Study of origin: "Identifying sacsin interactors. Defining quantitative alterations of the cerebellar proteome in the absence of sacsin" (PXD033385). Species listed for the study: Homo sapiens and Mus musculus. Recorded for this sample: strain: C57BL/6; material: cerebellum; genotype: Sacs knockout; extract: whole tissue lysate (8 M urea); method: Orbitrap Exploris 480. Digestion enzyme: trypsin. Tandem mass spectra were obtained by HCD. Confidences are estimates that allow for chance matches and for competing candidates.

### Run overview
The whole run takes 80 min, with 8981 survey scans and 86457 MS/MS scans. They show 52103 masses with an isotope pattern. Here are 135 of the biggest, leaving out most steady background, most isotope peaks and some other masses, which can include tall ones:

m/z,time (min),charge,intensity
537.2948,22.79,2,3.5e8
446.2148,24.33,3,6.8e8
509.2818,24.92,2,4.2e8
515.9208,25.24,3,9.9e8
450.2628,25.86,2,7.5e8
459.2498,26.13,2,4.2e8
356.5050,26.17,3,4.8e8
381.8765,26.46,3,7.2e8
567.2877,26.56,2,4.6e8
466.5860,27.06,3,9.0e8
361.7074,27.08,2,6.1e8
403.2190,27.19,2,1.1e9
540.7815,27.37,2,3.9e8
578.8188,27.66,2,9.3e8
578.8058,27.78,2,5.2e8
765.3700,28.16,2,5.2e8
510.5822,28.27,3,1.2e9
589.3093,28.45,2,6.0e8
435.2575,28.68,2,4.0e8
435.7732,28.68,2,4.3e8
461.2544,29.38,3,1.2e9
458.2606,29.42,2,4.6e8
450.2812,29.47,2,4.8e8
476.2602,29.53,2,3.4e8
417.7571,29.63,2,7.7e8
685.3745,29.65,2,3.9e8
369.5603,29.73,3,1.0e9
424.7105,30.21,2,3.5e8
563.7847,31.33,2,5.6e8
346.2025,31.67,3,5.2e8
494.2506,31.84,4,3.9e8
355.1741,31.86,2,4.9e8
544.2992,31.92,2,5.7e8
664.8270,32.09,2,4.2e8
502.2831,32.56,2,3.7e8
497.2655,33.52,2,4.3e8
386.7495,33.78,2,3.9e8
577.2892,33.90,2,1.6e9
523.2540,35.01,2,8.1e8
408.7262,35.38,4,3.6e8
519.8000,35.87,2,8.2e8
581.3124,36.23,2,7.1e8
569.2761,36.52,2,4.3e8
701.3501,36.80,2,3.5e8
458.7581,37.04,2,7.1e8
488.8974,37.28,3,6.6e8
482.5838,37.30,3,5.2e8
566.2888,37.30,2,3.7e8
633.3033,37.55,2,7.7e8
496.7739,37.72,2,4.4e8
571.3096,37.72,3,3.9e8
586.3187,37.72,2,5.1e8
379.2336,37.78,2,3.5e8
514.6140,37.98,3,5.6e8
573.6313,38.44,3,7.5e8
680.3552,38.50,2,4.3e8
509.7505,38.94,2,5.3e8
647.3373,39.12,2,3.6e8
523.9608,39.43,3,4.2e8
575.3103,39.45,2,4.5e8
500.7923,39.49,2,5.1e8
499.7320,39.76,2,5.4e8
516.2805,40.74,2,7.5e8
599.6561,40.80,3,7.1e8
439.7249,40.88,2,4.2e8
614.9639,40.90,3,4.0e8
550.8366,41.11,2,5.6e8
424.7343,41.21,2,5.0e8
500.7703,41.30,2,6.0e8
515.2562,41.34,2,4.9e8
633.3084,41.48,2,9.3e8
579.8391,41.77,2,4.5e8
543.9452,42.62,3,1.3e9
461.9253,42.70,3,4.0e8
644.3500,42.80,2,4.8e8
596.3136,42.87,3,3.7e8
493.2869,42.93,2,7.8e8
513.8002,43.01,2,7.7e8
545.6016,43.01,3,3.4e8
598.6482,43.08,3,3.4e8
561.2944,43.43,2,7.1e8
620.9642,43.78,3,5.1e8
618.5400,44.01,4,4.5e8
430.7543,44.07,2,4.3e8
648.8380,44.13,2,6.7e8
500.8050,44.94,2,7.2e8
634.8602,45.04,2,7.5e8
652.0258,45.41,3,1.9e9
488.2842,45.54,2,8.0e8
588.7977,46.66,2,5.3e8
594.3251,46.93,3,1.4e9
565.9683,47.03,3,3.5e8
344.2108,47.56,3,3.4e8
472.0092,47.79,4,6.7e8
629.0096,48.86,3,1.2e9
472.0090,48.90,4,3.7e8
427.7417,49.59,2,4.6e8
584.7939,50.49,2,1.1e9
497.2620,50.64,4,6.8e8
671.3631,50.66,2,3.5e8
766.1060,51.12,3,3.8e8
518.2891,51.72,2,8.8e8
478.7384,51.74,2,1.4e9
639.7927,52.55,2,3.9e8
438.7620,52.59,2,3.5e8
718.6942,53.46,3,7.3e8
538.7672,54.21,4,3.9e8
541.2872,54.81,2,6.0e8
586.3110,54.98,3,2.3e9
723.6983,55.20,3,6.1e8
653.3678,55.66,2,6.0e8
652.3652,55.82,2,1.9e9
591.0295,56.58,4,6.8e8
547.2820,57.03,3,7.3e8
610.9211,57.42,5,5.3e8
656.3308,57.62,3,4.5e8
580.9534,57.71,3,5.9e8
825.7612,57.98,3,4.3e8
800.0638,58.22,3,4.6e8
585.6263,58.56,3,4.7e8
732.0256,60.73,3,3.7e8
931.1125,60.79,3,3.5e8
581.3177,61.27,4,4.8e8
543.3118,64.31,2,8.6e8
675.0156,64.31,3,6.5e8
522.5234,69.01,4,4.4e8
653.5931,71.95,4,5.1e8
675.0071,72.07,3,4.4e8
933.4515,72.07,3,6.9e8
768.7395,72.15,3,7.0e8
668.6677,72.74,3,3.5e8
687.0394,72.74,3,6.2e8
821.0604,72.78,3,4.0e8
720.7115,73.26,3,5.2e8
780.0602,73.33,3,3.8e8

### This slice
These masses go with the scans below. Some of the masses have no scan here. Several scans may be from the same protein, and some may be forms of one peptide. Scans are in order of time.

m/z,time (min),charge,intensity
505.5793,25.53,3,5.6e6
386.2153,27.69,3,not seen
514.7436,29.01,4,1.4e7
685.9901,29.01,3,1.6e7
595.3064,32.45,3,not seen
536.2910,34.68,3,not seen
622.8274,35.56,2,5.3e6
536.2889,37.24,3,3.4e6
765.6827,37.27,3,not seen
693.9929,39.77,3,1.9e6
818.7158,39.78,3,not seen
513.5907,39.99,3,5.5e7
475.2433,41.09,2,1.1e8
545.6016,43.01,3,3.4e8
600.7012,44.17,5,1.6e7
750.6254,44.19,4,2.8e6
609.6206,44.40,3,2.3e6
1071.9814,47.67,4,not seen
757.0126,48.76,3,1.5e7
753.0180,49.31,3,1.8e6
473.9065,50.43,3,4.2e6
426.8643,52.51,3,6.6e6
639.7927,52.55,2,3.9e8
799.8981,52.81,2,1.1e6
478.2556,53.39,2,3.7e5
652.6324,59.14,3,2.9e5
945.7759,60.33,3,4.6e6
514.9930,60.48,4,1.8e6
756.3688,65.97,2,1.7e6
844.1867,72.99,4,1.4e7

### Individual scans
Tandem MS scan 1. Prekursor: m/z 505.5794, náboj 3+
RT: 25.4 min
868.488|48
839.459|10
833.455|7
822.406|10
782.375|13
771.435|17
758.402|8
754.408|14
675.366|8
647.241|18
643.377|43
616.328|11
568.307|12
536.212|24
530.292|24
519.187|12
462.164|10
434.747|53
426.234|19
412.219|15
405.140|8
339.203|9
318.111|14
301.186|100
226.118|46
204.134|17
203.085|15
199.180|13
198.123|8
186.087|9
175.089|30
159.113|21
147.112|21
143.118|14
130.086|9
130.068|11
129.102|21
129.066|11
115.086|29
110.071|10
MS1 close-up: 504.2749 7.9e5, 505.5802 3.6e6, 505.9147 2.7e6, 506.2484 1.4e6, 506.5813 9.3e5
Match: MADSGGQPQLTQPGK
Posterior probability: 99%
Identified fragments: 129.102 y1-H2O; 130.086 y1-NH3; 147.112 y1; 175.089 a2; 186.087 internal GQ; 198.123 internal QP-CO; 203.085 b2; 204.134 y2; 226.118 internal QP; 301.186 y3; 318.111 b3; 339.203 internal PQL; 405.140 b4; 412.219 y4-NH3; 426.234 y8-NH3 2+; 434.747 y8 2+; 462.164 b5; 519.187 b6; 530.292 y5; 568.307 internal PQLTQ; 643.377 y6; 647.241 b7; 754.408 y7-NH3; 771.435 y7; 868.488 y8

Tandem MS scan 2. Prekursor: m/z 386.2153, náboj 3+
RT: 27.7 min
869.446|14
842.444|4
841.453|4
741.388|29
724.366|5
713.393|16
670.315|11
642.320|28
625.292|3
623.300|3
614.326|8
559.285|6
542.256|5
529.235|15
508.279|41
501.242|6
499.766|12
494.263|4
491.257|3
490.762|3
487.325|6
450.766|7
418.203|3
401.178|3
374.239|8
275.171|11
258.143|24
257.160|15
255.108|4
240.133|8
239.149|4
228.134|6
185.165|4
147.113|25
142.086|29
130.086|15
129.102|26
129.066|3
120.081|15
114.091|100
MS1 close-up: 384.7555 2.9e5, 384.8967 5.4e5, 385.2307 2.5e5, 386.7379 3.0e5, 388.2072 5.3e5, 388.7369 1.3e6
Match: [+42.0106]-VDREQLVQK
Posterior probability: 99%
Identified fragments: 114.091 a1; 129.102 y1-H2O; 130.086 y1-NH3; 142.086 b1; 147.113 y1; 228.134 internal VQ; 257.160 y2-H2O; 258.143 y2-NH3; 275.171 y2; 374.239 y3; 401.178 internal DRE; 450.766 y7 2+; 487.325 y4; 499.766 y8-NH3 2+; 508.279 y8 2+; 529.235 internal DREQ; 542.256 b4; 642.320 a5; 670.315 b5

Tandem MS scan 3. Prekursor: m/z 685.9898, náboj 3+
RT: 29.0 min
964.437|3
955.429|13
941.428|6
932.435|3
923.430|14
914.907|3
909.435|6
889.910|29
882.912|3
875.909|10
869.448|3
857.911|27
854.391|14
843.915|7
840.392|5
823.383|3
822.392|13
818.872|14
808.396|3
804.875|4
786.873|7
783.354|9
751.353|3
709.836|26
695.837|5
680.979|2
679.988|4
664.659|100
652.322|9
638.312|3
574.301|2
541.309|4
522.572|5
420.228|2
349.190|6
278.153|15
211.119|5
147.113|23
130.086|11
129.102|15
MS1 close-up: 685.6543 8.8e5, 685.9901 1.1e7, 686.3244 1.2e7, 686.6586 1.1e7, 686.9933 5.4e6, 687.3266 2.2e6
Match: ARLAEQAERYDDM[+15.9949]AAAMK
Posterior probability: 99%
Identified fragments: 129.102 y1-H2O; 130.086 y1-NH3; 147.113 y1; 211.119 b2-NH3; 278.153 y2; 349.190 y3; 420.228 y4; 541.309 b5; 574.301 y6-CH4SO; 652.322 b11 2+; 664.659 prec-CH4SO 3+; 679.988 prec-H2O 3+; 709.836 b12 2+; 783.354 b13 2+; 818.872 b14 2+; 854.391 b15 2+; 869.448 b8; 882.912 y16-CH4SO 2+; 889.910 b16 2+; 914.907 y16 2+; 955.429 b17 2+

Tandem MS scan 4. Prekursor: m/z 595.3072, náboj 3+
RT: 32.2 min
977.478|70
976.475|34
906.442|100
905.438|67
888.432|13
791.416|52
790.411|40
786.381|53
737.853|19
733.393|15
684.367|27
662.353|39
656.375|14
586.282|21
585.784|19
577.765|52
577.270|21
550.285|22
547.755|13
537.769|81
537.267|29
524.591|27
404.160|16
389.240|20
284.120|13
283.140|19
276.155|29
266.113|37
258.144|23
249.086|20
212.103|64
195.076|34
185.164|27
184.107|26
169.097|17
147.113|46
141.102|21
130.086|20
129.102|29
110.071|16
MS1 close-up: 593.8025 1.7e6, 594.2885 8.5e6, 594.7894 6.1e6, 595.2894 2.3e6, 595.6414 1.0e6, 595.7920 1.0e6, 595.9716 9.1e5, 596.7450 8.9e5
Match: IVPTDGGRYDVHLGER
Posterior probability: 60%
Identified fragments: 110.071 imm. H; 185.164 a2; 524.591 y14 3+; 537.769 b10 2+; 737.853 y13 2+; 786.381 y14 2+
Further peaks fit a co-eluting peptide: NPADGAC[+57.0215]LLEK (2+, m/z 594.29): 147.113 y1; 212.103 b2; 276.155 y2; 283.140 b3; 389.240 y3; 662.353 y5; 733.393 y6; 790.411 y7; 905.438 y8; 976.475 y9

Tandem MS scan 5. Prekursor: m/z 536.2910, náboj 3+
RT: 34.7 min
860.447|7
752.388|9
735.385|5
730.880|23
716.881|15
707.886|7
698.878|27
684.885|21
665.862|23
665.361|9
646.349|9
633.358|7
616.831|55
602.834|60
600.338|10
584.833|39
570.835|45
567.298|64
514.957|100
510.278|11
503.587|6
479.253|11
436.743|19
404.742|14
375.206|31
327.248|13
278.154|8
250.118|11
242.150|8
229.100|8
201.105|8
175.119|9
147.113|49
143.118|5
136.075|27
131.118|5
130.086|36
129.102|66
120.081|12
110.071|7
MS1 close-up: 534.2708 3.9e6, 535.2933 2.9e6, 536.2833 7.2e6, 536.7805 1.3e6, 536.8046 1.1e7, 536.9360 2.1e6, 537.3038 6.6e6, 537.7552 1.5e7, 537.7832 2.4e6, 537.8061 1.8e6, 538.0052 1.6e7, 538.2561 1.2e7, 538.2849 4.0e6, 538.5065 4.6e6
Match: RVVM[+15.9949]RVDFNVPMK
Posterior probability: 99%
Identified fragments: 120.081 b2-NH3 2+; 129.102 y1-H2O; 130.086 y1-NH3; 147.113 y1; 278.154 y2; 327.248 a3; 375.206 y3; 436.743 b7 2+; 510.278 b8 2+; 514.957 prec-CH4SO 3+; 567.298 b9 2+; 616.831 b10 2+; 665.361 b11 2+; 716.881 y12-H2O 2+; 730.880 b12 2+; 735.385 y6

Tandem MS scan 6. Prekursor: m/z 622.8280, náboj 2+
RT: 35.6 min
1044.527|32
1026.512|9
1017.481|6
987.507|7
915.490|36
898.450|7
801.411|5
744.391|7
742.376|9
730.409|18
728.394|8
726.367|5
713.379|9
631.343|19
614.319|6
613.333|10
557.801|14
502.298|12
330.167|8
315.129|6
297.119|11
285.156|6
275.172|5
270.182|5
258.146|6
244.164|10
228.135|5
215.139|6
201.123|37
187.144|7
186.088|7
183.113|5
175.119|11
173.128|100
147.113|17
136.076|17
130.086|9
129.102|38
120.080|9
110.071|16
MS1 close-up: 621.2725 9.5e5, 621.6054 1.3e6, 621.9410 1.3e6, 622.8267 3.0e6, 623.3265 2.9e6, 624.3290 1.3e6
Match: SLEGQVENLQK
Posterior probability: 99%
Identified fragments: 129.102 y1-H2O; 130.086 y1-NH3; 147.113 y1; 173.128 a2; 183.113 b2-H2O; 186.088 internal GQ; 201.123 b2; 228.135 internal QV; 258.146 y2-NH3; 275.172 y2; 285.156 internal GQV; 297.119 internal EGQ-H2O; 315.129 internal EGQ; 330.167 b3; 502.298 y4; 613.333 y5-H2O; 614.319 b6; 631.343 y5; 713.379 y6-NH3; 730.409 y6; 915.490 y8; 1044.527 y9

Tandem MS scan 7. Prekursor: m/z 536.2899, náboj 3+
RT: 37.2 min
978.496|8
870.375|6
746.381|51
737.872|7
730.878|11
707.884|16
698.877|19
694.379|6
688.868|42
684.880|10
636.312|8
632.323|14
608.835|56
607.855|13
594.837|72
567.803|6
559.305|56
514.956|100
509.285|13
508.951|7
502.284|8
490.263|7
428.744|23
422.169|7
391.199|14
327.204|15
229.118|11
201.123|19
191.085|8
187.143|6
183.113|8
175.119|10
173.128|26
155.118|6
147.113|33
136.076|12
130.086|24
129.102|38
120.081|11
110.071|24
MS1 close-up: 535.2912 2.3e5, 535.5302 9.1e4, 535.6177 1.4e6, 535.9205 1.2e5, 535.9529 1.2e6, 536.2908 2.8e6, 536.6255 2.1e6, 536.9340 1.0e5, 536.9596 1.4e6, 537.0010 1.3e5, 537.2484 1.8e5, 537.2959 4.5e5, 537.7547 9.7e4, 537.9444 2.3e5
Match: RVVMRVDFNVPM[+15.9949]K
Posterior probability: 90%
Identified fragments: 120.081 b2-NH3 2+; 129.102 y1-H2O; 130.086 y1-NH3; 147.113 y1; 327.204 y3-CH4SO; 391.199 y3; 428.744 b7 2+; 490.263 y4; 502.284 b8 2+; 514.956 prec-CH4SO 3+; 559.305 b9 2+; 608.835 b10 2+; 730.878 b12 2+

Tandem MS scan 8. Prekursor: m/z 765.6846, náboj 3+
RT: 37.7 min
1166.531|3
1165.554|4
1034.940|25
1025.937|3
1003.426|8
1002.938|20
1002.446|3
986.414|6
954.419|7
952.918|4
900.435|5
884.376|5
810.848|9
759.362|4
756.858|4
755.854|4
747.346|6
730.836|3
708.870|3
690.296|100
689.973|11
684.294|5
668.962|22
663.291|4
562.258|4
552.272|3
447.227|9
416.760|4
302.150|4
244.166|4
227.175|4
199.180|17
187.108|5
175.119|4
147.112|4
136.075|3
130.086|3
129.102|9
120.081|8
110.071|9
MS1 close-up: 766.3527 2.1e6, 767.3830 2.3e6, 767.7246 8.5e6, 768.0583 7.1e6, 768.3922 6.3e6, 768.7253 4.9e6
Match: IIPGFM[+15.9949]C[+57.0215]QGGDFTRHN[+0.9840]GTGGR
Posterior probability: 85%
Identified fragments: 110.071 imm. H; 120.081 imm. F; 175.119 y1; 199.180 a2; 227.175 b2; 302.150 internal PGF; 447.227 y5; 552.272 y10 2+; 562.258 y6; 690.296 y19 3+; 730.836 y14 2+; 810.848 y15 2+; 884.376 y16 2+; 954.419 y18-CH4SO 2+; 986.414 y18 2+; 1002.446 b9-H2O; 1002.938 y19-CH4SO 2+; 1003.426 b9-NH3; 1025.937 y19-H2O 2+; 1034.940 y19 2+

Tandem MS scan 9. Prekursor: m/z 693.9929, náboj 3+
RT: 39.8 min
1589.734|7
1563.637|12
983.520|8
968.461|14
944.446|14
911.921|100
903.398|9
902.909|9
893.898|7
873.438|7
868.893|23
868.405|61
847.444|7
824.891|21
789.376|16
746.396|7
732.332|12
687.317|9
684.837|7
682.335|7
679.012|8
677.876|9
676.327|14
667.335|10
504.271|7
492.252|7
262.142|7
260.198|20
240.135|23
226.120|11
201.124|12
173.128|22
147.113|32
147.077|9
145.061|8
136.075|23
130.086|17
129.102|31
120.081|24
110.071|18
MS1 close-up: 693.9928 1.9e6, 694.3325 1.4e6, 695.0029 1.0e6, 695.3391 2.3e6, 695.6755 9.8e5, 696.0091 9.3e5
Match: GSLSSAEDRGDASTLEEDLK
Posterior probability: 99%
Identified fragments: 129.102 y1-H2O; 130.086 y1-NH3; 145.061 b2; 147.113 y1; 173.128 internal SL-CO; 201.124 internal SL; 240.135 b3-H2O; 260.198 y2; 504.271 y4; 667.335 y12 2+; 746.396 y6; 789.376 y14 2+; 824.891 y15 2+; 847.444 y7; 868.405 y16 2+; 902.909 y17-H2O 2+; 903.398 y17-NH3 2+; 911.921 y17 2+; 968.461 y18 2+

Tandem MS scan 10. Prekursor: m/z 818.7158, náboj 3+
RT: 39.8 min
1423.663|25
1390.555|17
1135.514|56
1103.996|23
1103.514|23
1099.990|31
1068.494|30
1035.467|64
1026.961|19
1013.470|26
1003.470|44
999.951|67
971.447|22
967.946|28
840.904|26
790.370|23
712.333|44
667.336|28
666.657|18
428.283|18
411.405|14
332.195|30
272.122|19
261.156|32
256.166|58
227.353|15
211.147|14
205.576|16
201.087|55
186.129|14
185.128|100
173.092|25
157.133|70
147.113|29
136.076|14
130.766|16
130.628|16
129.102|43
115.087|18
Match: LAAEAGNM[+15.9949]TRPPTDASFNFDANK
Posterior probability: 99%
Identified fragments: 129.102 y1-H2O; 147.113 y1; 157.133 a2; 173.092 internal AE-CO; 185.128 b2; 201.087 internal AE; 256.166 b3; 261.156 y2; 332.195 y3; 712.333 y13 2+; 790.370 y14 2+; 840.904 y15 2+; 971.447 y17 2+; 999.951 y18 2+; 1003.470 y19-CH4SO 2+; 1013.470 y9; 1026.961 y19-NH3 2+; 1035.467 y19 2+; 1099.990 y20 2+; 1103.514 y21-CH4SO 2+; 1135.514 y21 2+; 1423.663 y13

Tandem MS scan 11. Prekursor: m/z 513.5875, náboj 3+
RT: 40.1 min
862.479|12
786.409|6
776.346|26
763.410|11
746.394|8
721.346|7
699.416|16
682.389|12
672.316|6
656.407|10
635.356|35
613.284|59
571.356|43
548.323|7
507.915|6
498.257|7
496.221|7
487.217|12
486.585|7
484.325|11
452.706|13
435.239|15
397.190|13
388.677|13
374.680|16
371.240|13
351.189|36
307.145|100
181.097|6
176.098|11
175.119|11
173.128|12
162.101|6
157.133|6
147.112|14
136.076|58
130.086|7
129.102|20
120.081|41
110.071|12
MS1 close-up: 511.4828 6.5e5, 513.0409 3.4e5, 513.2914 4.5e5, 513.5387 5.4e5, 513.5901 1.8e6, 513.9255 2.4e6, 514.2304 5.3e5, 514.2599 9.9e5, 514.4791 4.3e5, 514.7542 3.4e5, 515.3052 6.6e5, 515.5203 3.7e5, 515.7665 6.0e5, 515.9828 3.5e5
Match: RGHFDYQSLLM[+15.9949]R
Posterior probability: 99%
Identified fragments: 110.071 imm. H; 120.081 imm. F; 136.076 imm. Y; 175.119 y1; 176.098 b3 2+; 307.145 b5 2+; 351.189 b3; 371.240 y3-CH4SO; 388.677 b6 2+; 435.239 y3; 452.706 b7 2+; 484.325 y4-CH4SO; 487.217 b8-H2O 2+; 496.221 b8 2+; 498.257 b4; 507.915 prec-NH3 3+; 548.323 y4; 571.356 y5-CH4SO; 613.284 b5; 635.356 y5; 699.416 y6-CH4SO; 746.394 y6-NH3; 763.410 y6; 776.346 b6; 862.479 y7-CH4SO

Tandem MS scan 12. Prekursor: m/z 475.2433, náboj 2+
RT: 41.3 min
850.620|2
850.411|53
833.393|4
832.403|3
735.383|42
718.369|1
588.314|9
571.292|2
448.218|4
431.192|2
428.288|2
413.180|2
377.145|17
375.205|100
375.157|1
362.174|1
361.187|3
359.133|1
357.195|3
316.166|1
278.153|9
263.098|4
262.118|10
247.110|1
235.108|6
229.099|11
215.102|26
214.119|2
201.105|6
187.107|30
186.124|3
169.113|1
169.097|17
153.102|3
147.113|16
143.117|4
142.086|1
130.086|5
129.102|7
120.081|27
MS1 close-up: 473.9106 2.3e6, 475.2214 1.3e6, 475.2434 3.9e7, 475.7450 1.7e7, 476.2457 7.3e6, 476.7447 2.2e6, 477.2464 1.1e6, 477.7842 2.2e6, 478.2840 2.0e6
Against scan 5, the neutral mass is about 657.38 Da lighter. Shared peaks include scan 5's y1, y2, y3 and y6.
Match: VDFNVPMK
Posterior probability: 99%
Identified fragments: 120.081 imm. F; 129.102 y1-H2O; 130.086 y1-NH3; 147.113 y1; 186.124 internal NV-CO; 187.107 a2; 201.105 internal PM-CO; 214.119 internal NV; 215.102 b2; 229.099 internal PM; 262.118 internal FN; 278.153 y2; 357.195 y3-H2O; 361.187 internal FNV; 362.174 b3; 375.205 y3; 377.145 internal DFN; 571.292 y5-NH3; 588.314 y5; 735.383 y6; 832.403 y7-H2O; 850.411 y7

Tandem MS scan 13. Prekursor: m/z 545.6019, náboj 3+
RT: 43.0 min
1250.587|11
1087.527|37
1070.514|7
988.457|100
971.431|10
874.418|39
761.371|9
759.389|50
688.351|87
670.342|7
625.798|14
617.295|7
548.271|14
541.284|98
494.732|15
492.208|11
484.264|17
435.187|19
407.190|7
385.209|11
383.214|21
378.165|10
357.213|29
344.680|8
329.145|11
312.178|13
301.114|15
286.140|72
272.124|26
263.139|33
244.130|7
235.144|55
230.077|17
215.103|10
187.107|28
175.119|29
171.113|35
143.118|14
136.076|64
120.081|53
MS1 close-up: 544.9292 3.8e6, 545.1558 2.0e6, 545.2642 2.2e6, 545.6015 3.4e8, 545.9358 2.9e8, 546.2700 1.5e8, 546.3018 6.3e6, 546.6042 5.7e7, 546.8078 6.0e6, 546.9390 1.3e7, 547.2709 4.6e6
Match: LGDVYVNDAFGTAHR
Posterior probability: 99%
Identified fragments: 120.081 imm. F; 136.076 imm. Y; 143.118 a2; 171.113 b2; 175.119 y1; 187.107 internal DV-CO; 215.103 internal DV; 230.077 internal ND; 235.144 internal VY-CO; 263.139 internal VY; 272.124 internal GDV; 286.140 b3; 301.114 internal NDA; 312.178 y2; 329.145 internal VND; 344.680 y6 2+; 357.213 a4; 378.165 internal DVY; 383.214 y3; 385.209 b4; 435.187 internal GDVY; 484.264 y4; 492.208 internal YVND; 494.732 y9 2+; 541.284 y5; 548.271 b5; 625.798 y11 2+; 670.342 y6-H2O; 688.351 y6; 759.389 y7; 874.418 y8; 971.431 y9-NH3; 988.457 y9; 1087.527 y10; 1250.587 y11

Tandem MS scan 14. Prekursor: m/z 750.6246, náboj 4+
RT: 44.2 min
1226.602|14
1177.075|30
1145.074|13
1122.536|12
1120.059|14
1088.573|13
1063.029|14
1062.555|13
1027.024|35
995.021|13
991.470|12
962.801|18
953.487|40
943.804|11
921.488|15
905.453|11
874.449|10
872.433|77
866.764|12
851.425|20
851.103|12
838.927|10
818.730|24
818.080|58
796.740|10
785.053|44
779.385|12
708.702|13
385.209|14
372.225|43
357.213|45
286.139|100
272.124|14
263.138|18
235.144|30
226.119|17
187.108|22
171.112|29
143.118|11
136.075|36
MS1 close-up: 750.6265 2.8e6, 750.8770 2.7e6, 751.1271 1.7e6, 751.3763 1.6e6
Against scan 13, this peptide measures about 1364.69 Da heavier. Shared peaks include that scan's b2, b3 and b4. Moved by the same mass, divided by the ion's charge: that scan's y6 2+ to 1027.024 (y19 2+ here), y9 2+ to 1177.075 (y22 2+ here).
Match: LGDVYVNDAFGTAHRAHSSM[+15.9949]VGVNLPQK
Posterior probability: 99%
Identified fragments: 136.075 imm. Y; 143.118 a2; 171.112 b2; 226.119 internal PQ; 235.144 internal VY-CO; 263.138 internal VY; 272.124 internal GDV; 286.139 b3; 357.213 a4; 372.225 y3; 385.209 b4; 708.702 y20 3+; 785.053 y22 3+; 818.080 y23 3+; 838.927 y15 2+; 872.433 y24 3+; 874.449 y16 2+; 905.453 y25 3+; 921.488 y18-CH4SO 2+; 943.804 y26 3+; 953.487 y18 2+; 962.801 y27 3+; 991.470 b19-NH3 2+; 995.021 y19-CH4SO 2+; 1027.024 y19 2+; 1062.555 y20 2+; 1088.573 y10; 1120.059 y21 2+; 1145.074 y22-CH4SO 2+; 1177.075 y22 2+; 1226.602 y23 2+

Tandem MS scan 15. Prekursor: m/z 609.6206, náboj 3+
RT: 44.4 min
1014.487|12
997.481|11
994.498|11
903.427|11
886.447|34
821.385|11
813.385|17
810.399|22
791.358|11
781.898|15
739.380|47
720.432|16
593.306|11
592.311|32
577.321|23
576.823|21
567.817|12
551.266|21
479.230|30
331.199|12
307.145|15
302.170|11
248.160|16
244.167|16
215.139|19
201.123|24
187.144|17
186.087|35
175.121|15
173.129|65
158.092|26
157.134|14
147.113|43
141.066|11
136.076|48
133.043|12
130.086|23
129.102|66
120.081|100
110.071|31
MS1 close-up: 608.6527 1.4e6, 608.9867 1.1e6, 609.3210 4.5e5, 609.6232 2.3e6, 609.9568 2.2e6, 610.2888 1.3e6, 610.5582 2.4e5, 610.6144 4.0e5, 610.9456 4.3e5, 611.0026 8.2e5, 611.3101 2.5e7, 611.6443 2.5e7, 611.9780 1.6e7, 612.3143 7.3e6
Match: NAGPNTNGSQFFIC[+57.0215]TAK
Posterior probability: 90%
Identified fragments: 120.081 imm. F; 129.102 y1-H2O; 130.086 y1-NH3; 133.043 imm. C(cam); 147.113 y1; 158.092 a2; 186.087 b2; 201.123 y2-NH3; 302.170 y3-NH3; 479.230 y4; 551.266 y9 2+; 592.311 y5; 739.380 y6; 821.385 y15 2+; 886.447 y7; 997.481 y8-NH3

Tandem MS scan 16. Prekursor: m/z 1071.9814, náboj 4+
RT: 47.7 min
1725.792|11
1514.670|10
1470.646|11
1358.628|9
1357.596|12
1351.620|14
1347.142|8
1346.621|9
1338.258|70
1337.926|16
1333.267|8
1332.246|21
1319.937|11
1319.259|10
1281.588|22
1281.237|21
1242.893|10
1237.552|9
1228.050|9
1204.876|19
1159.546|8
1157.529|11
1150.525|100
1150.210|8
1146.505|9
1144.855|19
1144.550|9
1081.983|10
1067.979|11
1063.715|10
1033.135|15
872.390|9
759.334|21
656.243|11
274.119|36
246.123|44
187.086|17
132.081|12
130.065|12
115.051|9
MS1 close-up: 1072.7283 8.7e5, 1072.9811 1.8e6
Match: SWGNNNYPQQRPEPYYQQQYTQYGHNQRPPYGYY
Posterior probability: 90%
Identified fragments: 246.123 a2; 274.119 b2; 656.243 b6-NH3; 759.334 y6; 872.390 y14 2+; 1081.983 y17 2+; 1150.525 y27 3+; 1157.529 y9; 1204.876 y28 3+; 1242.893 y29 3+; 1337.926 y32 3+; 1338.258 y32 3+ isotope; 1351.620 y11; 1357.596 y21 2+; 1470.646 y23 2+; 1514.670 y12

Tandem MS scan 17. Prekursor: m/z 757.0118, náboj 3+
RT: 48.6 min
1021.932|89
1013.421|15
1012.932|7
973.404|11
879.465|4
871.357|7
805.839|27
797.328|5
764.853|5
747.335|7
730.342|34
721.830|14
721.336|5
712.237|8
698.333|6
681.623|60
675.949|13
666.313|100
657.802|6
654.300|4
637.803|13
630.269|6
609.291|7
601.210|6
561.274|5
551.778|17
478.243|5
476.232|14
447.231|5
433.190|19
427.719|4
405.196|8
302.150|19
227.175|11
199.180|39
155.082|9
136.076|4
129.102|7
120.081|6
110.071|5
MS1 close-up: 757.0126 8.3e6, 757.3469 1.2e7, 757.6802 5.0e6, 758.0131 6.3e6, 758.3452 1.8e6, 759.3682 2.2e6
Relative to scan 8, the neutral mass is about 26.02 Da lighter. Recurring here: that scan's b2 and y5. Shifted by that mass, divided by the ion's charge: scan 8's y16 2+ to 871.357, y18 2+ to 973.404, y19 2+ to 1021.932, y19 3+ to 681.623.
Match: IIPGFMC[+47.9847]QGGDFTRHNGTGGR
Posterior probability: 90%
Identified fragments: 110.071 imm. H; 120.081 imm. F; 155.082 internal PG; 199.180 a2; 227.175 b2; 302.150 internal PGF; 427.719 y8 2+; 433.190 internal PGFM; 447.231 y5; 478.243 y9 2+; 551.778 y10 2+; 561.274 y6; 609.291 y11 2+; 637.803 y12 2+; 657.802 y13-NH3 2+; 666.313 y13 2+; 681.623 y19 3+; 698.333 y7; 721.336 y14-H2O 2+; 721.830 y14-NH3 2+; 730.342 y14 2+; 797.328 y15-NH3 2+; 805.839 y15 2+; 871.357 y16 2+; 973.404 y18 2+; 1012.932 y19-H2O 2+; 1013.421 y19-NH3 2+; 1021.932 y19 2+

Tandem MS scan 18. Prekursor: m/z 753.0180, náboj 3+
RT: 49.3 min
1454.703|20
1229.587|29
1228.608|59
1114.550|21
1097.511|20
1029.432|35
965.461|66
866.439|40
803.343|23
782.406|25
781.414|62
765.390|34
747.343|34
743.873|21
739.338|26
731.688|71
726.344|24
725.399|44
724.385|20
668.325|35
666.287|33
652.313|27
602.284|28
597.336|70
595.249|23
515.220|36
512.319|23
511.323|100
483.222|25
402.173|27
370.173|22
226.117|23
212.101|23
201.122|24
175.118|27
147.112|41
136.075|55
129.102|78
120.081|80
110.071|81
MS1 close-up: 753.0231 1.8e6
Match: SRGFGFITFTNPEHASDAM[+15.9949]R
Posterior probability: 90%
Identified fragments: 110.071 imm. H; 120.081 imm. F; 175.118 y1; 370.173 y7-CH4SO 2+; 402.173 y7 2+; 483.222 y9-CH4SO 2+; 515.220 y9 2+; 595.249 y5; 602.284 y6-CH4SO; 652.313 b6; 666.287 y6; 739.338 y7-CH4SO; 747.343 prec-NH3 3+; 765.390 b7; 803.343 y7; 866.439 b8; 1029.432 y9; 1097.511 b10-NH3; 1114.550 b10; 1228.608 b11; 1454.703 b13

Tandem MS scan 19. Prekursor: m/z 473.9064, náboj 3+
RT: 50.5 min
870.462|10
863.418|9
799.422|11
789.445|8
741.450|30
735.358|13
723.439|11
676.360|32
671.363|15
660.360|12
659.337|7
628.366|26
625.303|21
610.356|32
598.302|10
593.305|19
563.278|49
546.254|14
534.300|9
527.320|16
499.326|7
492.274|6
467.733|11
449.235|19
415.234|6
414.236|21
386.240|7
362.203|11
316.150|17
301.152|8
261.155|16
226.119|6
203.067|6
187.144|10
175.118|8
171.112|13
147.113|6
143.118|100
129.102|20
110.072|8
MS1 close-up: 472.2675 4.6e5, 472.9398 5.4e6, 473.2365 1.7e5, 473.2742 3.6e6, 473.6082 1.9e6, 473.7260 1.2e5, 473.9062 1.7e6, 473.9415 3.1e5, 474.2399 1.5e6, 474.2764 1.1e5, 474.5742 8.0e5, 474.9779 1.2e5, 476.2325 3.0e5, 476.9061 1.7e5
Match: GISDLAQHYLM[+15.9949]R
Posterior probability: 99%
Identified fragments: 110.072 imm. H; 143.118 a2; 171.112 b2; 175.118 y1; 316.150 internal ISD; 467.733 y7 2+; 534.300 y4-CH4SO; 593.305 y10-CH4SO 2+; 598.302 y4; 625.303 y10 2+; 671.363 y5-CH4SO; 735.358 y5; 799.422 y6-CH4SO; 863.418 y6; 870.462 y7-CH4SO
Further peaks fit a co-eluting peptide: KGDILTLLNSTNK (3+, m/z 472.94): 147.113 y1; 261.155 y2; 301.152 b3; 362.203 y3; 414.236 b4; 449.235 y4; 527.320 b5; 563.278 y5; 628.366 b6; 676.360 y6; 741.450 b7; 789.445 y7

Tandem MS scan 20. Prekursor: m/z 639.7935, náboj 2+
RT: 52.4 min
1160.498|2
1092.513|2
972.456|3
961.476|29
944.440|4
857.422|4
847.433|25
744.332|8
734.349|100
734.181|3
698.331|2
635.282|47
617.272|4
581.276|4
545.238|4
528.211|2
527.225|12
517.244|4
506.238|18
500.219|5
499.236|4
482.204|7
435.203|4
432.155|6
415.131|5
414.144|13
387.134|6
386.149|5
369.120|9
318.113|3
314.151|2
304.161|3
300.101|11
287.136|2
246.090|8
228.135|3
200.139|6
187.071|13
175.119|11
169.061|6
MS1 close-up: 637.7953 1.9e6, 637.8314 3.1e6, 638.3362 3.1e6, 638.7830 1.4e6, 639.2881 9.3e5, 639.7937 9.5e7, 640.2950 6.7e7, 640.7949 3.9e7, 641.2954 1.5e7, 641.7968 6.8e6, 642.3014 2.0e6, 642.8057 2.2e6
Match: EGMNIVEAMER
Posterior probability: 99%
Identified fragments: 169.061 b2-H2O; 175.119 y1; 187.071 b2; 200.139 internal NI-CO; 228.135 internal NI; 246.090 internal MN; 287.136 y2-NH3; 300.101 b3-H2O; 304.161 y2; 318.113 b3; 414.144 b4-H2O; 415.131 b4-NH3; 432.155 b4; 435.203 y3; 506.238 y4; 517.244 a5; 527.225 b5-H2O; 528.211 b5-NH3; 545.238 b5; 617.272 y5-H2O; 635.282 y5; 734.349 y6; 847.433 y7; 961.476 y8; 1092.513 y9

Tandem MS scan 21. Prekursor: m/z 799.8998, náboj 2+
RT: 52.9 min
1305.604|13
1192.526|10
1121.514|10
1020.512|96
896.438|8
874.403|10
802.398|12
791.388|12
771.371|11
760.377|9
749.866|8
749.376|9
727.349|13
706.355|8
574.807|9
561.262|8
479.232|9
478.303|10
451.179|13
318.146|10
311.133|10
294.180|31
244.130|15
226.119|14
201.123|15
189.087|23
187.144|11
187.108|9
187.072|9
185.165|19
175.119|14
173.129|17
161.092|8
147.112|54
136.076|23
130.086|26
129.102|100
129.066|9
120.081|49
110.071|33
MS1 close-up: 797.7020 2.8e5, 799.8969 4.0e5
Match: TSFDKPDQMAALFK
Posterior probability: 99%
Identified fragments: 120.081 imm. F; 129.102 y1-H2O; 130.086 y1-NH3; 147.112 y1; 161.092 a2; 189.087 b2; 244.130 internal DK; 294.180 y2; 318.146 b3-H2O; 451.179 b4; 478.303 y4; 561.262 b5-H2O; 574.807 y10 2+; 749.376 y13 2+; 791.388 prec-NH3 2+; 1020.512 y9; 1192.526 b11; 1305.604 b12

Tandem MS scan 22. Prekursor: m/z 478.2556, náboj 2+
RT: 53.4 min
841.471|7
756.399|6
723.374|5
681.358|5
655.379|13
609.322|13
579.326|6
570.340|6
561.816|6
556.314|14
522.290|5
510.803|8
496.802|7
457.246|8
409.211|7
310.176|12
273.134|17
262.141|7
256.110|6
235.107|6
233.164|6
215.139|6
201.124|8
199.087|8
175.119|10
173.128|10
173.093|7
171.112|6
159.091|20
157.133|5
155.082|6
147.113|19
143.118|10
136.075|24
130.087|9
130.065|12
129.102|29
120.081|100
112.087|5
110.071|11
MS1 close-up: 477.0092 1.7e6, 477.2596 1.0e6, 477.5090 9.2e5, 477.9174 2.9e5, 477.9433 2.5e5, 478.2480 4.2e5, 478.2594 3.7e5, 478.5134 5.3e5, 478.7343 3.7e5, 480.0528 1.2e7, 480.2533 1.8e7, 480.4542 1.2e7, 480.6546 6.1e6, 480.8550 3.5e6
Match: NWVVFYK
Posterior probability: 99%
Identified fragments: 120.081 imm. F; 129.102 y1-H2O; 130.087 y1-NH3; 136.075 imm. Y; 147.113 y1; 159.091 imm. W; 273.134 a2; 310.176 y2; 457.246 y3; 556.314 y4; 655.379 y5; 841.471 y6

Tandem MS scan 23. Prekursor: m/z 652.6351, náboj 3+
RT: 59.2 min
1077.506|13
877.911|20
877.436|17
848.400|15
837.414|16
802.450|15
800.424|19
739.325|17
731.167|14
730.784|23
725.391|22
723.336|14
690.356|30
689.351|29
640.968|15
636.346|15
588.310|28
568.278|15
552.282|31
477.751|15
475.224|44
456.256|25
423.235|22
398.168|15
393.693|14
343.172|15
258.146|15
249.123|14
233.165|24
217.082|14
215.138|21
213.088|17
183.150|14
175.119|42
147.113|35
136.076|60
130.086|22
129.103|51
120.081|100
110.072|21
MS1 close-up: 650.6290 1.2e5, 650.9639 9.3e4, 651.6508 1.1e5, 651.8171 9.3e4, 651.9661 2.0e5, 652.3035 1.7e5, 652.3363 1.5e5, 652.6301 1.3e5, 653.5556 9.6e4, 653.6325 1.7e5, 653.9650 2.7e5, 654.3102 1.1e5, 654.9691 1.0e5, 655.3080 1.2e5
Match: not identified

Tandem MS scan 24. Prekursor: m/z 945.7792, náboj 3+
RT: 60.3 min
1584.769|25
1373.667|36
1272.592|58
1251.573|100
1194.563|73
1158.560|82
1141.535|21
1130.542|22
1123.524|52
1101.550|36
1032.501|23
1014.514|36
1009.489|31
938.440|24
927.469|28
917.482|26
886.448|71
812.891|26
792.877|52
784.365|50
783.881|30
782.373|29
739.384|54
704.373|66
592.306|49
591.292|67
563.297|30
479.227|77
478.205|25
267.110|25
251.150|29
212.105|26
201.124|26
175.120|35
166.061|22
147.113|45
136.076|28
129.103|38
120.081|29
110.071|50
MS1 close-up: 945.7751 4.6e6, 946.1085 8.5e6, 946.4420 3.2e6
Compared with scan 15, the neutral mass is about 1008.48 Da heavier. The peaks in common include that scan's y1, y4, y5, y6 and y7. Moved by the same mass: that scan's b2 to 1194.563 (b12 here).
Match: HT[+27.9949]GPGILSM[+15.9949]ANAGPNTNGSQFFIC[+57.0215]TAK
Posterior probability: 80%
Identified fragments: 110.071 imm. H; 120.081 imm. F; 129.103 y1-H2O; 147.113 y1; 201.124 y2-NH3; 212.105 internal PN; 267.110 b2; 478.205 b5; 479.227 y4; 563.297 a6; 591.292 b6; 592.306 y5; 704.373 b7; 739.384 y6; 782.373 b16 2+; 783.881 y14-H2O 2+; 784.365 y14-NH3 2+; 792.877 y14 2+; 812.891 y15-NH3 2+; 886.448 y7; 938.440 b9; 1009.489 b10; 1014.514 y8; 1101.550 y9; 1123.524 b11; 1141.535 y10-NH3; 1158.560 y10; 1194.563 b12; 1251.573 b13; 1272.592 y11; 1373.667 y12; 1584.769 y14

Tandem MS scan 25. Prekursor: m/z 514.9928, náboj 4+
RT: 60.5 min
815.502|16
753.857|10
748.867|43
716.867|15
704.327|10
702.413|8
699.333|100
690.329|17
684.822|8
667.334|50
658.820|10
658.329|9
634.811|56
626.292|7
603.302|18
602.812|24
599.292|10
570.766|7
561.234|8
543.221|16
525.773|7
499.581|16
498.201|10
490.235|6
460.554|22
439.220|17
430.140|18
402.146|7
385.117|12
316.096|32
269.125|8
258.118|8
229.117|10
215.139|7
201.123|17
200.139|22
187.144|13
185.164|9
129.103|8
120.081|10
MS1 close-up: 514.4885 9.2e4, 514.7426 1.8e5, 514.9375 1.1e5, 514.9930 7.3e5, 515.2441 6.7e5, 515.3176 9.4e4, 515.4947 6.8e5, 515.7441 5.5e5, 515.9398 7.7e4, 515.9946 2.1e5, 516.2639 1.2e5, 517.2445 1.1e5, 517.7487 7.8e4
Match: EGM[+15.9949]NIVEAM[+15.9949]ERFGSRNGK
Posterior probability: 90%
Identified fragments: 120.081 imm. F; 129.103 y1-H2O; 201.123 internal VE-CO; 229.117 internal VE; 316.096 b3-H2O; 430.140 b4-H2O; 499.581 y13 3+; 525.773 y9 2+; 543.221 b5-H2O; 561.234 b5; 599.292 y10 2+; 602.812 y11-CH4SO 2+; 626.292 y11-NH3 2+; 634.811 y11 2+; 667.334 y12-CH4SO 2+; 690.329 y12-H2O 2+; 699.333 y12 2+; 716.867 y13-CH4SO 2+; 748.867 y13 2+

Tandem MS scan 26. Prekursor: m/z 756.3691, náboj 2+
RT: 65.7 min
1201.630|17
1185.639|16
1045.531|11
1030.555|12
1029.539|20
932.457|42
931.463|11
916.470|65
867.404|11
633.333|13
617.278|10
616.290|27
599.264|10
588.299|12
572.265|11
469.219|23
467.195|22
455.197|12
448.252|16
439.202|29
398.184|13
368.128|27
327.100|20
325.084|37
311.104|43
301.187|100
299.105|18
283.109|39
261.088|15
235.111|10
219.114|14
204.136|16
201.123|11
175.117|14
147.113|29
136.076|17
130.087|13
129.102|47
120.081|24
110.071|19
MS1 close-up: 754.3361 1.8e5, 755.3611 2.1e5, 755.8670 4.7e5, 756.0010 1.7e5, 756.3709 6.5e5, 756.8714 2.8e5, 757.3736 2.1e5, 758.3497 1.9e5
Match: M[+15.9949]YGVLPW[+15.9949]NAFPGK
Posterior probability: 60%
Other candidates: M[+15.9949]YGVLP[+15.9949]WNAFPGK, probability 15%
Identified fragments (best match): 120.081 imm. F; 129.102 y1-H2O; 130.087 y1-NH3; 136.076 imm. Y; 147.113 y1; 204.136 y2; 219.114 internal AF; 283.109 a2; 301.187 y3; 311.104 b2; 368.128 b3; 439.202 a4; 448.252 y4; 467.195 b4; 633.333 y6; 932.457 y8; 1045.531 y9; 1201.630 y11

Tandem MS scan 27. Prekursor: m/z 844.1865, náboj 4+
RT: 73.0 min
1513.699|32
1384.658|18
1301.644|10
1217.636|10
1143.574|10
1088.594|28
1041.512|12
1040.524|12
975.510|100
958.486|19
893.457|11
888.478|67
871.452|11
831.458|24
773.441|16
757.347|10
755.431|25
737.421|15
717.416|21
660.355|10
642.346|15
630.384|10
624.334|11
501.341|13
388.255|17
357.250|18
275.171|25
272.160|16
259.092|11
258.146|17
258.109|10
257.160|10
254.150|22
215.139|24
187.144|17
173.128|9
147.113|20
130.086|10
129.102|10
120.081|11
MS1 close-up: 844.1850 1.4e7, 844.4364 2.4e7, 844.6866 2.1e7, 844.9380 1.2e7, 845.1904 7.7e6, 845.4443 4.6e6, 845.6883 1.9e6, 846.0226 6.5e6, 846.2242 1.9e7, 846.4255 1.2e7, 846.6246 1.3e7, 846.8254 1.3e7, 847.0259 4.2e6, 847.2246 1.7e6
Match: LTGLTSSIPDM[+15.9949]ILGHLFSQEELSGNSELIQK
Posterior probability: 99%
Identified fragments: 120.081 imm. F; 129.102 y1-H2O; 130.086 y1-NH3; 147.113 y1; 187.144 a2; 215.139 b2; 254.150 b3-H2O; 257.160 y2-H2O; 258.109 internal QE; 258.146 y2-NH3; 259.092 internal EE; 272.160 b3; 275.171 y2; 388.255 y3; 501.341 y4; 630.384 y5; 642.346 b7-H2O; 660.355 b7; 717.416 y6; 755.431 b8-H2O; 773.441 b8; 831.458 y7; 871.452 y8-NH3; 888.478 y8; 958.486 y9-NH3; 975.510 y9; 1088.594 y10; 1143.574 b21 2+; 1217.636 y11

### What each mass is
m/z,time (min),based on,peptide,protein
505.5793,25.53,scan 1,MADSGGQPQLTQPGK,Ndrg2
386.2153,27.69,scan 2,[+42.0106]-VDREQLVQK,Ywhag
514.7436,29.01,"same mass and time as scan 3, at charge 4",ARLAEQAERYDDM[+15.9949]AAAMK,Ywhag
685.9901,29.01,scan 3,ARLAEQAERYDDM[+15.9949]AAAMK,Ywhag
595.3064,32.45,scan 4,IVPTDGGRYDVHLGER (uncertain),"Ddhd2, if the peptide is right"
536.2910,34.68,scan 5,RVVM[+15.9949]RVDFNVPMK,Pgk1
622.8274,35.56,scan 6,SLEGQVENLQK,Tpr
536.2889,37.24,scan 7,RVVMRVDFNVPM[+15.9949]K,Pgk1
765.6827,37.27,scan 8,IIPGFM[+15.9949]C[+57.0215]QGGDFTRHN[+0.9840]GTGGR,Ppia
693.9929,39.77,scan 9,GSLSSAEDRGDASTLEEDLK,Ddhd2
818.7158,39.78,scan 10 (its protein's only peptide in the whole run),LAAEAGNM[+15.9949]TRPPTDASFNFDANK,Dtnb (rests on one peptide)
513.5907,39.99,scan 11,RGHFDYQSLLM[+15.9949]R,Ube2z
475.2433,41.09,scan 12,VDFNVPMK,Pgk1 (or a close relative)
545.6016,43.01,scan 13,LGDVYVNDAFGTAHR,Pgk1 (or a close relative)
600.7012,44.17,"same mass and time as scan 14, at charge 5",LGDVYVNDAFGTAHRAHSSM[+15.9949]VGVNLPQK,Pgk1
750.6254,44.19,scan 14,LGDVYVNDAFGTAHRAHSSM[+15.9949]VGVNLPQK,Pgk1
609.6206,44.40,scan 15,NAGPNTNGSQFFIC[+57.0215]TAK,Ppia (or a close relative)
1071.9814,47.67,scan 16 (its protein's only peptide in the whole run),SWGNNNYPQQRPEPYYQQQYTQYGHNQRPPYGYY,Ramac (rests on one peptide)
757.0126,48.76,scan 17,IIPGFMC[+47.9847]QGGDFTRHNGTGGR,Ppia
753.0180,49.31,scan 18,SRGFGFITFTNPEHASDAM[+15.9949]R,Rbm3
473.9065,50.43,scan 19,GISDLAQHYLM[+15.9949]R,Cct3
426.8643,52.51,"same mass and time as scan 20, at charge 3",EGMNIVEAMER,Ppia
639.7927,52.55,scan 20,EGMNIVEAMER,Ppia
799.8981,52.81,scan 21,TSFDKPDQMAALFK,Nckap1
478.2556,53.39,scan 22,NWVVFYK,Vwa8
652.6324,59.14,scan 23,unassigned,-
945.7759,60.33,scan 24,HT[+27.9949]GPGILSM[+15.9949]ANAGPNTNGSQFFIC[+57.0215]TAK (uncertain),"Ppia, if the peptide is right"
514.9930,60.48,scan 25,EGM[+15.9949]NIVEAM[+15.9949]ERFGSRNGK,Ppia
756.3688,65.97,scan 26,M[+15.9949]YGVLPW[+15.9949]NAFPGK (uncertain),"Plp1, if the peptide is right"
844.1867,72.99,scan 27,LTGLTSSIPDM[+15.9949]ILGHLFSQEELSGNSELIQK,Ndrg2

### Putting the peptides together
- Scans 1 and 27: 2 peptides of Protein NDRG2 (Ndrg2, Q9QYG0). These scans cover residues 186-216 and 288-302 of its 371 residues.
- Scans 2 and 3: 2 peptides of 14-3-3 protein gamma (Ywhag, P61982). These scans cover residues 2-28 of its 247 residues.
- Scans 5, 7, 12, 13 and 14: 4 peptides of Phosphoglycerate kinase 1 (Pgk1, P09411). These scans cover residues 18-30 and 157-184 of its 417 residues. 2 of the peptides could also come from a close relative.
- Scans 8, 15, 17, 20 and 25: 4 peptides of Peptidyl-prolyl cis-trans isomerase A (Ppia, P17742). These scans cover residues 56-76, 102-118 and 134-151 of its 164 residues. 1 of the peptides could also come from a close relative. Scan 24 may belong here too.